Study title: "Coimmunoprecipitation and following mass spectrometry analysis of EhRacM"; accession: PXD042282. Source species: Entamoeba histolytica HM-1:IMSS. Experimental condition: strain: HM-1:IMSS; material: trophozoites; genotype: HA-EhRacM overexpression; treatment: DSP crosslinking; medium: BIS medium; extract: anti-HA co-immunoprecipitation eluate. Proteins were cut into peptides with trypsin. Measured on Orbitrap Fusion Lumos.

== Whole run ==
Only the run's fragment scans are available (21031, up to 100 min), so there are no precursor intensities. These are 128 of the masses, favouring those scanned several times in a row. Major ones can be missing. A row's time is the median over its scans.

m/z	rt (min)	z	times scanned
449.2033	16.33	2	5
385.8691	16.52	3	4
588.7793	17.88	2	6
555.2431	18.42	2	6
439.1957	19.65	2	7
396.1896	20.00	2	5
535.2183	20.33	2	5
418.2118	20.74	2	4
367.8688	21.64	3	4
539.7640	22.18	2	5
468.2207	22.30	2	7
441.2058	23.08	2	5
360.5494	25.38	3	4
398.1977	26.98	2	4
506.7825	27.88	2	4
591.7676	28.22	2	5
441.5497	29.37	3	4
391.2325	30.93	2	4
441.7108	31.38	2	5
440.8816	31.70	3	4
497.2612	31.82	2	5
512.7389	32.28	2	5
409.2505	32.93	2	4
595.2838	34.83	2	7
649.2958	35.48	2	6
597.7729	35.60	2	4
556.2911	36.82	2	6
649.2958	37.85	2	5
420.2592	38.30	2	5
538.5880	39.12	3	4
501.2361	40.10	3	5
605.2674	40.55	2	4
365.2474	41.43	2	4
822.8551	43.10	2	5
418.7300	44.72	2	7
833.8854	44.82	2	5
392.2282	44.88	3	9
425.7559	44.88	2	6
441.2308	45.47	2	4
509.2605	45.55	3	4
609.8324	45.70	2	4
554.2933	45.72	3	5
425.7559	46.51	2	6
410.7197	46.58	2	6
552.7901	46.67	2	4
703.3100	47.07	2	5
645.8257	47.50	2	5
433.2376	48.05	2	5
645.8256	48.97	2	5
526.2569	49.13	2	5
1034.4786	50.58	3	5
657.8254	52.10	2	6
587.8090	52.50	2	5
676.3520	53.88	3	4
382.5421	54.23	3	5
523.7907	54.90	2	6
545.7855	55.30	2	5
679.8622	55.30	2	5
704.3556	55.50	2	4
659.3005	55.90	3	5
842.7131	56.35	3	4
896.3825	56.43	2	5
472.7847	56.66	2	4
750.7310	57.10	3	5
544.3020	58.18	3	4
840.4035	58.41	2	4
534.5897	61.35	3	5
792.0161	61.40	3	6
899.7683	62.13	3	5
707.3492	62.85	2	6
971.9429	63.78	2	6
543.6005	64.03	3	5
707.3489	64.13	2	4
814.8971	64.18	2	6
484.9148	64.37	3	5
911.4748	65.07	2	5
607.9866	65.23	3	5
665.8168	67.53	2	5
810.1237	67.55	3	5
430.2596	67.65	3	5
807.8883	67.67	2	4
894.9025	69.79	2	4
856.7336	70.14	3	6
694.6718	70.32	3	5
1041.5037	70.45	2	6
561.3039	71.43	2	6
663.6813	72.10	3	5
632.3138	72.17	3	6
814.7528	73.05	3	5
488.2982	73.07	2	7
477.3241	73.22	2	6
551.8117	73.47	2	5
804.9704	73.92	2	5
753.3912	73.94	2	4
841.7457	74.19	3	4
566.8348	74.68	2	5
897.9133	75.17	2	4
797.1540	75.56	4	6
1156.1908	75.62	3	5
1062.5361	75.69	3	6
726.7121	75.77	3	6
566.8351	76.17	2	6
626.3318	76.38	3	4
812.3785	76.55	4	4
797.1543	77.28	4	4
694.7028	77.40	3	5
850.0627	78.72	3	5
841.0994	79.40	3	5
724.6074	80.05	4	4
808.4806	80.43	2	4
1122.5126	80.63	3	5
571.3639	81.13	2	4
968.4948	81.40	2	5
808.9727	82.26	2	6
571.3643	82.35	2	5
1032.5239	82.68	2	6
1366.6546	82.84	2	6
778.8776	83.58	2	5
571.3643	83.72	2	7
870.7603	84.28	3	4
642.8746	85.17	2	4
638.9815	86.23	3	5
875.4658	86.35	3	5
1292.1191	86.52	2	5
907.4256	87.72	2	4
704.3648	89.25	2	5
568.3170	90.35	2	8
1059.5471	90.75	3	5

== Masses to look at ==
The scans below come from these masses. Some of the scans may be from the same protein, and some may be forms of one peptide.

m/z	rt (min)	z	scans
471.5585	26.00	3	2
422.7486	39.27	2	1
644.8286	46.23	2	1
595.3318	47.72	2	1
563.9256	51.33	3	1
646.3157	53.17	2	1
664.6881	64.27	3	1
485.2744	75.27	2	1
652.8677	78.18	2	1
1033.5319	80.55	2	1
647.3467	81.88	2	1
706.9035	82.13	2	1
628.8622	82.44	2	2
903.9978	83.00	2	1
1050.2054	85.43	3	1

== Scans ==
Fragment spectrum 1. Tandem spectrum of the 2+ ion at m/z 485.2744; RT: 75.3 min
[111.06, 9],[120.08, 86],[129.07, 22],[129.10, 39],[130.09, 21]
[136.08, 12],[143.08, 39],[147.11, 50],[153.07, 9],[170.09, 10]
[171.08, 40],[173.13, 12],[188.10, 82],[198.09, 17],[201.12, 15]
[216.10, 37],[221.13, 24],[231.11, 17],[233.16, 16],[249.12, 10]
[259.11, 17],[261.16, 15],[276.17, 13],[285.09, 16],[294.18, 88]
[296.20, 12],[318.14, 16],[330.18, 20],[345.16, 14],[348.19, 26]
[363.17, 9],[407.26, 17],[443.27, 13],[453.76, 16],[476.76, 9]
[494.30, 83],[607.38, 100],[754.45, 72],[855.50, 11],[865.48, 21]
Peak annotations: 147.11 [y1 +K] | 294.18 [y2 +F] | 407.26 [y3 +I] | 494.30 [y4 +S] | 607.38 [y5 +L] | 754.45 [y6 +F] | 855.50 [y7 +T] | 216.10 [b2 +NT] | 363.17 [b3 +F] | 129.10 [y1-H2O] | 130.09 [y1-NH3] | 276.17 [y2-H2O] | 198.09 [b2-H2O] | 345.16 [b3-H2O] | 188.10 [a2] | 476.76 [parent-NH3(2+)] | 173.13 [LS-CO internal] | 201.12 [LS internal] | 221.13 [TF-CO internal] | 231.11 [TF-H2O internal] | 233.16 [FL-CO internal] | 249.12 [TF internal] | 261.16 [FL internal] | 330.18 [FLS-H2O internal] | 348.19 [FLS internal] | 120.08 [immonium F]
Top candidate: NTFLSIFK [0.99]

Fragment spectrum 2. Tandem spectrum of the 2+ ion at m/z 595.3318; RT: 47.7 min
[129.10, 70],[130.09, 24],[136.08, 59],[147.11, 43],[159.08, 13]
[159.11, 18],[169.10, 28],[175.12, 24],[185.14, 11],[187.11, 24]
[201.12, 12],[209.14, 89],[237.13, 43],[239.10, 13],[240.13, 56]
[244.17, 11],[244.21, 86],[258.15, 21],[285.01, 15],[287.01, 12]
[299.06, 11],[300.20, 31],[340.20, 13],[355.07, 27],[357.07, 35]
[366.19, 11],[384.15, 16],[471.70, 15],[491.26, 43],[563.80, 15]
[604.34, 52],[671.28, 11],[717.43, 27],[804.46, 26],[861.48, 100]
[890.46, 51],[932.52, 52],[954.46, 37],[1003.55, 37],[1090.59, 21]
Peak annotations: 175.12 [y1 +R] | 491.26 [y4 +SQT] | 604.34 [y5 +L] | 717.43 [y6 +L] | 804.46 [y7 +S] | 861.48 [y8 +G] | 932.52 [y9 +A] | 1003.55 [y10 +A] | 1090.59 [y11 +S] | 187.11 [b2 +VS] | 258.15 [b3 +A] | 169.10 [b2-H2O] | 240.13 [b3-H2O] | 159.11 [a2] | 159.08 [SA internal] | 201.12 [SL internal]
Top candidate: VSAAGSLLSQTR [0.99]

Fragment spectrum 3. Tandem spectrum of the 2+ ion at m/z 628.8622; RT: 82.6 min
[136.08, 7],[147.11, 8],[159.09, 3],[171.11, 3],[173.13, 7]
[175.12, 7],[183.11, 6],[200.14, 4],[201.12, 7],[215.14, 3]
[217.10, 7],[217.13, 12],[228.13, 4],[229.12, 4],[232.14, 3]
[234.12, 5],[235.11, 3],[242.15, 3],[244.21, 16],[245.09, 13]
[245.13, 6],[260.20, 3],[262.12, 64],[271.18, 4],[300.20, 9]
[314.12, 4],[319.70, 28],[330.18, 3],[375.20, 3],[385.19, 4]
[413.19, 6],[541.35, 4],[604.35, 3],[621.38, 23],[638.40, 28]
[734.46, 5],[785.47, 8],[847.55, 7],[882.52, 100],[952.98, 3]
Peak annotations: 175.12 [y1 +R] | 232.14 [y2 +G] | 541.35 [y5 +PIV] | 271.18 [y5(2+)] | 638.40 [y6 +P] | 319.70 [y6(2+)] | 785.47 [y7 +F] | 882.52 [y8 +P] | 262.12 [b2 +FN] | 375.20 [b3 +I] | 245.09 [b2-NH3] | 234.12 [a2] | 200.14 [NI-CO internal] | 217.13 [PF-CO internal] | 228.13 [NI internal] | 245.13 [PF internal]
Top candidate: FNIPFPPIVGR [0.99]

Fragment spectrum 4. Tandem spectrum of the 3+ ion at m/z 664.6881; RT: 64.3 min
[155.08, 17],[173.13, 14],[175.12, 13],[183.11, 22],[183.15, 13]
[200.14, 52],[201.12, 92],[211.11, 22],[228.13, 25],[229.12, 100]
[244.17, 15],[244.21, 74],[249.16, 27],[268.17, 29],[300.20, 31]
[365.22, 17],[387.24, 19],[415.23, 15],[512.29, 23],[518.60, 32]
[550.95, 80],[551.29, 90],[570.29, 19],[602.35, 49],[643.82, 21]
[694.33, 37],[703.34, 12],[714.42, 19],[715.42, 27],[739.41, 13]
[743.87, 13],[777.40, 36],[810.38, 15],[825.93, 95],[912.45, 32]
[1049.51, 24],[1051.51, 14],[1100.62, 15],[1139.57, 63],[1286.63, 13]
Peak annotations: 602.35 [y6] | 739.41 [y7 +H] | 1139.57 [y11] | 570.29 [y11(2+)] | 1286.63 [y12 +F] | 643.82 [y12(2+)] | 777.40 [y15(2+) +PGL] | 825.93 [y16(2+) +P] | 550.95 [y16(3+)] | 229.12 [b2 +EV] | 211.11 [b2-H2O] | 201.12 [a2] | 268.17 [PGL internal] | 365.22 [IPPG internal] | 415.23 [PGLF internal] | 512.29 [PPGLF internal] | 551.29 [y16(3+) M+1]
Top candidate: EVIPPGLFPTSDHPSATVK [0.90]

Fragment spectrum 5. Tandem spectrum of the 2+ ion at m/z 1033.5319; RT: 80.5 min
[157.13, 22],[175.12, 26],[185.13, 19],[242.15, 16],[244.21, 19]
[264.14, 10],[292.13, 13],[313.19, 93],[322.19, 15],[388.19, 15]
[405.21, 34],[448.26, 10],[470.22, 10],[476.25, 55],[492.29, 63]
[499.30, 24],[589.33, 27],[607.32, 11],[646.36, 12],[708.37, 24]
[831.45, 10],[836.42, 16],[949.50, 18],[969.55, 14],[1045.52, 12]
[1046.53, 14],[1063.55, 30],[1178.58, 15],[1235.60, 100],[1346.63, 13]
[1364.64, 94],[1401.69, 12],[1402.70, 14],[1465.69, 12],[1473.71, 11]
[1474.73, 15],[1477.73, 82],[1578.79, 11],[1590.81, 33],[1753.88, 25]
Peak annotations: 175.12 [y1 +R] | 322.19 [y2 +F] | 492.29 [y4 +GL] | 607.32 [y5 +D] | 708.37 [y6 +T] | 836.42 [y7 +Q] | 949.50 [y8 +L] | 1063.55 [y9 +N] | 1178.58 [y10 +D] | 1235.60 [y11 +G] | 1364.64 [y12 +E] | 1477.73 [y13 +L] | 1590.81 [y14 +L] | 1753.88 [y15 +Y] | 185.13 [b2 +AI] | 313.19 [b3 +Q] | 476.25 [b4 +Y] | 589.33 [b5 +L] | 1046.53 [y9-NH3] | 1346.63 [y12-H2O] | 157.13 [a2] | 448.26 [a4] | 242.15 [IQ internal] | 264.14 [QY-CO internal] | 292.13 [QY internal] | 405.21 [IQY internal]
Top candidate: AIQYLLEGDNLQTDGLFR [0.99]
Likely co-fragmented peptide: SGTLEINELMM[+15.9949]GQFPGGIR, charge 2, m/z 1033.50; its peaks: 499.30 [y5] | 646.36 [y6] | 831.45 [y8] | 1465.69 [y13] | 1578.79 [y14]

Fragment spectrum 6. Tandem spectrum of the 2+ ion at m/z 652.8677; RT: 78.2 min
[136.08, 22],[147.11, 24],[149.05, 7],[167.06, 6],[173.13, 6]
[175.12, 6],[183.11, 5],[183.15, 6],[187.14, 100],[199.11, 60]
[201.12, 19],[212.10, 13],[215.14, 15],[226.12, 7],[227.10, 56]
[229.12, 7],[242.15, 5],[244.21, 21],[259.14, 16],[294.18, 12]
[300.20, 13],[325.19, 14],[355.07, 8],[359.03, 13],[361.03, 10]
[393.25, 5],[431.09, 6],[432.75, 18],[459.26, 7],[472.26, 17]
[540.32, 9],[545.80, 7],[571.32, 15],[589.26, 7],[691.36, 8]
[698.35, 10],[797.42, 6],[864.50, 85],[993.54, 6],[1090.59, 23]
Peak annotations: 147.11 [y1 +K] | 294.18 [y2 +F] | 393.25 [y3 +V] | 540.32 [y4 +F] | 864.50 [y7 +PNL] | 432.75 [y7(2+)] | 993.54 [y8 +E] | 1090.59 [y9 +P] | 545.80 [y9(2+)] | 215.14 [b2 +TL] | 187.14 [a2] | 199.11 [PE-CO internal] | 212.10 [PN internal] | 227.10 [PE internal] | 325.19 [PNL internal] | 472.26 [PNLF internal] | 571.32 [PNLFV internal] | 698.35 [PEPNLF internal]
Top candidate: TLPEPNLFVFK [0.99]

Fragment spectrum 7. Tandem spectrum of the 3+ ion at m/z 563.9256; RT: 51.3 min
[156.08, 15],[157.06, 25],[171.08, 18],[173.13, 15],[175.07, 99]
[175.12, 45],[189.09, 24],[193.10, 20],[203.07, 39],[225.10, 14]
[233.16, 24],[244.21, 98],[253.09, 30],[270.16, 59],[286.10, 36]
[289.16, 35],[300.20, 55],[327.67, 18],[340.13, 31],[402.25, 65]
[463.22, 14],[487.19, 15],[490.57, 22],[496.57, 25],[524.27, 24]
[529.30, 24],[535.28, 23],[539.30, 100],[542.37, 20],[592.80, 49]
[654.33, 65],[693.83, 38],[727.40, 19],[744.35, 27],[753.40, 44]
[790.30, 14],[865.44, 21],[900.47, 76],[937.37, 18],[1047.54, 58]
Peak annotations: 175.12 [y1 +R] | 289.16 [y2 +N] | 402.25 [y3 +I] | 539.30 [y4 +H] | 270.16 [y4(2+)] | 654.33 [y5 +D] | 327.67 [y5(2+)] | 753.40 [y6 +V] | 900.47 [y7 +F] | 1047.54 [y8 +F] | 524.27 [y8(2+)] | 592.80 [y9(2+) +H] | 693.83 [y11(2+) +SD] | 744.35 [y12(2+) +T] | 496.57 [y12(3+)] | 203.07 [b2 +DS] | 790.30 [b7] | 937.37 [b8 +F] | 286.10 [b3-H2O] | 175.07 [a2] | 171.08 [ST-H2O internal] | 189.09 [ST internal] | 225.10 [DH-CO internal] | 253.09 [DH internal] | 340.13 [SDH internal] | 487.19 [SDHF internal]
Top candidate: DSTSDHFFVDHINR [0.99]

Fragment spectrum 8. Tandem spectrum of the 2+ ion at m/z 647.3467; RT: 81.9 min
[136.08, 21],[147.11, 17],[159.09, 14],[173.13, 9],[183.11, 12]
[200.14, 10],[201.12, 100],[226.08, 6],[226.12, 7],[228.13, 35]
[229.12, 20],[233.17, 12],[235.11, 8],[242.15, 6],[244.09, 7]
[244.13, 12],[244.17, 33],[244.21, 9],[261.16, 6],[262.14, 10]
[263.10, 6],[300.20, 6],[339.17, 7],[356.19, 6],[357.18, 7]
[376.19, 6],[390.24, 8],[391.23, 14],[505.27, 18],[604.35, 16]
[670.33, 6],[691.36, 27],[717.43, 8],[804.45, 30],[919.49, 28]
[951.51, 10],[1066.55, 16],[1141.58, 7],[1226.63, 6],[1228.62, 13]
Peak annotations: 147.11 [y1 +K] | 244.17 [y2 +P] | 391.23 [y3 +F] | 604.35 [y5 +VN] | 717.43 [y6 +I] | 804.45 [y7 +S] | 919.49 [y8 +D] | 1066.55 [y9 +F] | 228.13 [b3 +GGL] | 200.14 [a3] | 376.19 [LFD internal]
Top candidate: GGLFDSIVNFPK [0.99]
Likely co-fragmented peptide: DLQNLQSWFISVDKDK, charge 3, m/z 646.00; its peaks: 229.12 [b2] | 262.14 [y2] | 357.18 [b3] | 390.24 [y3] | 691.36 [y6] | 951.51 [y8]

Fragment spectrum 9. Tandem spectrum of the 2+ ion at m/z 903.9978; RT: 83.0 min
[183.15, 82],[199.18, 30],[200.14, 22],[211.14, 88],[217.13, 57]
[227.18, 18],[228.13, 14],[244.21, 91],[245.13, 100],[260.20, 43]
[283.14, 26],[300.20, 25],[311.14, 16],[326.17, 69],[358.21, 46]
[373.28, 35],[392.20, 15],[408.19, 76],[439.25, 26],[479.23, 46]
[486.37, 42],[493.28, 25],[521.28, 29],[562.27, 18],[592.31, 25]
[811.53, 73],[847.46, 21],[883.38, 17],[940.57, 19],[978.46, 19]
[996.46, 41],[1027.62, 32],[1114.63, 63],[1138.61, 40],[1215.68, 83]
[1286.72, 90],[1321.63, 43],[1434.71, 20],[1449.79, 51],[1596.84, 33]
Peak annotations: 260.20 [y2 +IK] | 373.28 [y3 +I] | 486.37 [y4 +I] | 811.53 [y7 +PLD] | 940.57 [y8 +E] | 1114.63 [y10 +SS] | 1215.68 [y11 +T] | 1286.72 [y12 +A] | 1449.79 [y13 +Y] | 1596.84 [y14 +F] | 847.46 [y15(2+) +P] | 211.14 [b2 +IP] | 358.21 [b3 +F] | 521.28 [b4 +Y] | 592.31 [b5 +A] | 996.46 [b9] | 1321.63 [b12 +PLD] | 1434.71 [b13 +I] | 978.46 [b9-H2O] | 183.15 [a2] | 493.28 [a4] | 199.18 [II-CO internal] | 217.13 [PF-CO internal] | 227.18 [II internal] | 245.13 [PF internal] | 283.14 [FY-CO internal] | 311.14 [FY internal] | 326.17 [PLD internal] | 408.19 [PFY internal] | 439.25 [PLDI internal] | 479.23 [PFYA internal]
Top candidate: IPFYATSSEPLDIIIK [0.99]

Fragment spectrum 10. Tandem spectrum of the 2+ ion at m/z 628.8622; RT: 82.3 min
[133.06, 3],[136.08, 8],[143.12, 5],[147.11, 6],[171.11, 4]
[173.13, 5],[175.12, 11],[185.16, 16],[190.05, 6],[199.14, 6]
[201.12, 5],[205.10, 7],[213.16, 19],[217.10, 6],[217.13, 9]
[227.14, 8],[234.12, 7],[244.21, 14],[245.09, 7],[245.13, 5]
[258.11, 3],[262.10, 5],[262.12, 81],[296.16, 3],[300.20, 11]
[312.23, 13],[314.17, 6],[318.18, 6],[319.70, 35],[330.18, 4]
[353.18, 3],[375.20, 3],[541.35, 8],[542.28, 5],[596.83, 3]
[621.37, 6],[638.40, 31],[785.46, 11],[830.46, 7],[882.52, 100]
The same precursor as scan 3 and at about the same time. Recurring here: scan 3's b2, b3, y1, y5, y6, y6(2+), y7 and y8.
Peak annotations: 175.12 [y1 +R] | 541.35 [y5] | 638.40 [y6 +P] | 319.70 [y6(2+)] | 785.46 [y7 +F] | 882.52 [y8 +P] | 262.12 [b2 +FN] | 375.20 [b3 +I] | 621.37 [y6-NH3] | 245.09 [b2-NH3] | 234.12 [a2] | 185.16 [IV-CO internal] | 213.16 [IV internal] | 217.13 [PF-CO internal] | 245.13 [PF internal]
Top candidate: FNIPFPPIVGR [0.99]

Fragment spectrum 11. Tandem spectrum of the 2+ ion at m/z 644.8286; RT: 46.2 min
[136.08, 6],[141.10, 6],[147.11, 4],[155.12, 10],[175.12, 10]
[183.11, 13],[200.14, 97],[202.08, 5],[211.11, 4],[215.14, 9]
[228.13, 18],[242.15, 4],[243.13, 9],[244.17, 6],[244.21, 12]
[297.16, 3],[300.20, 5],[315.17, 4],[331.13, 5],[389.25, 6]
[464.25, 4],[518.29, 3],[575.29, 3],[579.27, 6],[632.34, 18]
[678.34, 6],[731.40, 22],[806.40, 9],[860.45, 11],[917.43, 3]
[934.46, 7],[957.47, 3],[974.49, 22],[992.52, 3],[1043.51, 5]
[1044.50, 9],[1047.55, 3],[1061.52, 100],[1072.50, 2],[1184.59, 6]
Peak annotations: 175.12 [y1 +R] | 389.25 [y3 +TI] | 518.29 [y4 +E] | 632.34 [y5 +N] | 731.40 [y6 +V] | 860.45 [y7 +E] | 974.49 [y8 +N] | 1061.52 [y9 +S] | 228.13 [b2 +NI] | 315.17 [b3 +S] | 957.47 [y8-NH3] | 1043.51 [y9-H2O] | 1044.50 [y9-NH3] | 211.11 [b2-NH3] | 297.16 [b3-H2O] | 200.14 [a2] | 202.08 [SN internal] | 215.14 [TI internal] | 331.13 [SNE internal]
Top candidate: NISNEVNETIR [0.99]

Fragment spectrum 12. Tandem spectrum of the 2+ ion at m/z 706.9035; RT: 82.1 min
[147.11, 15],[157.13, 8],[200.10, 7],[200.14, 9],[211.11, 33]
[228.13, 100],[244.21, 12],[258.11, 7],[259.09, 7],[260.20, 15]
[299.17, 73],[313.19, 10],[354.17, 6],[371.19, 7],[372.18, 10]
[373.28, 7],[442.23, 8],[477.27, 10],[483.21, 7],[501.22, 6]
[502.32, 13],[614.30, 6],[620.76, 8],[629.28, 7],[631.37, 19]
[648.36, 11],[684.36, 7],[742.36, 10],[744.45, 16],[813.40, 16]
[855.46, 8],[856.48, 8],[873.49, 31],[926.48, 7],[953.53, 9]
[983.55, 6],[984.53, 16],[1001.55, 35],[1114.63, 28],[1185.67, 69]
Peak annotations: 147.11 [y1 +K] | 260.20 [y2 +I] | 373.28 [y3 +I] | 502.32 [y4 +E] | 631.37 [y5 +E] | 744.45 [y6 +I] | 873.49 [y7 +E] | 1001.55 [y8 +Q] | 1114.63 [y9 +L] | 1185.67 [y10 +A] | 228.13 [b2 +VQ] | 299.17 [b3 +A] | 983.55 [y8-H2O] | 984.53 [y8-NH3] | 648.36 [y11-H2O(2+)] | 211.11 [b2-NH3] | 200.14 [a2] | 200.10 [QA internal] | 258.11 [QE internal] | 259.09 [EE internal] | 313.19 [QAL internal] | 354.17 [EIE-H2O internal] | 371.19 [LQE internal] | 372.18 [EIE internal] | 442.23 [ALQE internal] | 501.22 [EIEE internal]
Top candidate: VQALQEIEEIIK [0.99]

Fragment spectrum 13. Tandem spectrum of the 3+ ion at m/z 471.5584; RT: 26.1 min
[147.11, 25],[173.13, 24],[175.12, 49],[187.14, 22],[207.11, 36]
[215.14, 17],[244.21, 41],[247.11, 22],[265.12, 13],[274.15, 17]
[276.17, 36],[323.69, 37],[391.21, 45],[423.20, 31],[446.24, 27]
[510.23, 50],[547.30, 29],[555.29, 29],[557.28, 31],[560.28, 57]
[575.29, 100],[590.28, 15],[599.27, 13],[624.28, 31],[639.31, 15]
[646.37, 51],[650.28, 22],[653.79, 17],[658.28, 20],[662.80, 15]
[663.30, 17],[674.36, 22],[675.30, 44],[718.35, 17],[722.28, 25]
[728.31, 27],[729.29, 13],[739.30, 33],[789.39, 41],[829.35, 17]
Peak annotations: 175.12 [y1 +R] | 276.17 [y2 +T] | 423.20 [y3 +M[+15.9949]] | 510.23 [y4 +S] | 624.28 [y5 +N] | 739.30 [y6 +D] | 391.21 [b3 +AYR] | 575.29 [b5 +PS] | 674.36 [b6 +V] | 789.39 [b7 +D] | 446.24 [y4-CH4SO] | 247.11 [y4-NH3(2+)] | 560.28 [y5-CH4SO] | 675.30 [y6-CH4SO] | 722.28 [y6-NH3] | 662.80 [y11-NH3(2+)] | 557.28 [b5-H2O] | 207.11 [a2] | 547.30 [a5] | 646.37 [a6] | 663.30 [y11-NH3(2+) M+1]
Top candidate: AYRPSVDNSM[+15.9949]TR [0.99]

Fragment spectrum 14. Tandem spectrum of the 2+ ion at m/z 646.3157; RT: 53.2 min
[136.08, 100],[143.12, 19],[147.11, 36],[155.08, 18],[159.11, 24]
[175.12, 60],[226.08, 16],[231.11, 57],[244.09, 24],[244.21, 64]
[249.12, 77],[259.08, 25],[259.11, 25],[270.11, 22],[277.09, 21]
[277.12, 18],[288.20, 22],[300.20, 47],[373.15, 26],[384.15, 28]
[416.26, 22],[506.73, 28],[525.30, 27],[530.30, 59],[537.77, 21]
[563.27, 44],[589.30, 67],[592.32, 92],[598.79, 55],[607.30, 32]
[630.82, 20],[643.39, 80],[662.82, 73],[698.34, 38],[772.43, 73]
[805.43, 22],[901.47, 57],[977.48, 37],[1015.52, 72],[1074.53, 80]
Peak annotations: 175.12 [y1 +R] | 288.20 [y2 +I] | 416.26 [y3 +Q] | 530.30 [y4 +N] | 643.39 [y5 +L] | 772.43 [y6 +E] | 901.47 [y7 +E] | 1015.52 [y8 +N] | 277.12 [b2 +EF] | 259.11 [b2-H2O] | 373.15 [b3-H2O] | 249.12 [a2]
Top candidate: EFNEELNQIR [0.99]

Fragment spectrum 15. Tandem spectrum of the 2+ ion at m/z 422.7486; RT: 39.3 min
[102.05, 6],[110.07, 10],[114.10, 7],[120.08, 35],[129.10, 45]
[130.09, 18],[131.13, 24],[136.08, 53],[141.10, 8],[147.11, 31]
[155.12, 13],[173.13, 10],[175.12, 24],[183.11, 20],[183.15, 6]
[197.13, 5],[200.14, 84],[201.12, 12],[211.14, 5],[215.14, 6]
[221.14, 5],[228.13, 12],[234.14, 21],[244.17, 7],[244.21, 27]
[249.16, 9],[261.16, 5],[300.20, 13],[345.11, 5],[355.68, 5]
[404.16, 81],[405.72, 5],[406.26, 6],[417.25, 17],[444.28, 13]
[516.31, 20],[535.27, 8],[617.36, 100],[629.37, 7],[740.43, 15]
Peak annotations: 175.12 [y1 +R] | 417.25 [y3 +IE] | 516.31 [y4 +V] | 617.36 [y5 +T] | 228.13 [b2 +NI] | 200.14 [a2] | 102.05 [immonium E]
Top candidate: NITVIER [0.50]; else NITQLQK [0.10]

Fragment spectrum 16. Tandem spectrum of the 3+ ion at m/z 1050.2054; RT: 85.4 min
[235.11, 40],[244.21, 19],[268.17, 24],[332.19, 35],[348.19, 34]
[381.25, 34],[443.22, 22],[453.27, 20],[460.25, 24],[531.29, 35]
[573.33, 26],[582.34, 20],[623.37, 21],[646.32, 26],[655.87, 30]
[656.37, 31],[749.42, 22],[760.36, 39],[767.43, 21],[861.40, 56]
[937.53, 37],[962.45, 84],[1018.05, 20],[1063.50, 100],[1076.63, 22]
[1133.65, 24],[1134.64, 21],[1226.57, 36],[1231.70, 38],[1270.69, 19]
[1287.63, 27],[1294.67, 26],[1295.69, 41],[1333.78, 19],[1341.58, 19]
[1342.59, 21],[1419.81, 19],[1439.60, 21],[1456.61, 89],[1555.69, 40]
Peak annotations: 332.19 [y3 +GQK] | 460.25 [y4 +Q] | 531.29 [y5 +A] | 646.32 [y6 +D] | 760.36 [y7 +N] | 861.40 [y8 +T] | 962.45 [y9 +T] | 1063.50 [y10 +T] | 1226.57 [y11 +Y] | 1341.58 [y12 +D] | 1456.61 [y13 +D] | 1555.69 [y14 +V] | 268.17 [b3 +GIP] | 381.25 [b4 +L] | 623.37 [b6 +IE] | 937.53 [b9 +GKE] | 1133.65 [b11 +PV] | 1333.78 [b13 +LS] | 443.22 [y4-NH3] | 1439.60 [y13-NH3] | 235.11 [SF internal] | 348.19 [LSF internal] | 453.27 [PLIE internal] | 1342.59 [y12 M+1]
Top candidate: GIPLIEGKEPVLSFLVDDYTTTNDAQGQK [0.99]

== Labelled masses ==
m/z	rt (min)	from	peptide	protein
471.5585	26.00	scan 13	AYRPSVDNSM[+15.9949]TR	Arrestin C-terminal-like domain-containing protein (C4M7Z8)
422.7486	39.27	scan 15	NITVIER (uncertain)	Arrestin C-terminal-like domain-containing protein (C4M7Z8), if the peptide is right
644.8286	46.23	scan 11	NISNEVNETIR	Arrestin C-terminal-like domain-containing protein (C4M7Z8)
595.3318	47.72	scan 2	VSAAGSLLSQTR	RhoGAP domain containing protein (C4LX23)
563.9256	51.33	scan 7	DSTSDHFFVDHINR	Arrestin C-terminal-like domain-containing protein (C4M7Z8)
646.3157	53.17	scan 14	EFNEELNQIR	Uncharacterized protein (C4LXH4)
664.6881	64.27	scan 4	EVIPPGLFPTSDHPSATVK	Arrestin C-terminal-like domain-containing protein (C4M7Z8)
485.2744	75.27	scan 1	NTFLSIFK	Arrestin C-terminal-like domain-containing protein (C4M7Z8)
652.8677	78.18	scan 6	TLPEPNLFVFK	RhoGAP domain containing protein (C4LX23)
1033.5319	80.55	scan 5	AIQYLLEGDNLQTDGLFR	RhoGAP domain containing protein (C4LX23)
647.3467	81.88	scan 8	GGLFDSIVNFPK	RhoGAP domain containing protein (C4LX23)
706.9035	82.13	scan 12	VQALQEIEEIIK	Uncharacterized protein (C4LXH4)
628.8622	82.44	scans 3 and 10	FNIPFPPIVGR	Arrestin C-terminal-like domain-containing protein (C4M7Z8)
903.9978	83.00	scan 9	IPFYATSSEPLDIIIK	Arrestin C-terminal-like domain-containing protein (C4M7Z8)
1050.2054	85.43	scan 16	GIPLIEGKEPVLSFLVDDYTTTNDAQGQK	Arrestin C-terminal-like domain-containing protein (C4M7Z8)

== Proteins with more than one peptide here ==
- Scans 1, 3, 4, 7, 9, 10, 11, 13 and 16: 8 peptides of Arrestin C-terminal-like domain-containing protein (EHI_167660, C4M7Z8). These scans cover residues 58-80, 245-252, 254-283, 362-375, 435-450 and 456-484 of its 649 residues. Scan 15 may belong here too.
- Scans 2, 5, 6 and 8: 4 peptides of RhoGAP domain containing protein (EHI_159300, C4LX23). These scans cover residues 133-162, 228-238 and 418-429 of its 606 residues.
- Scans 12 and 14: 2 peptides of Uncharacterized protein (EHI_131060, C4LXH4). These scans cover residues 215-224 and 430-441 of its 540 residues.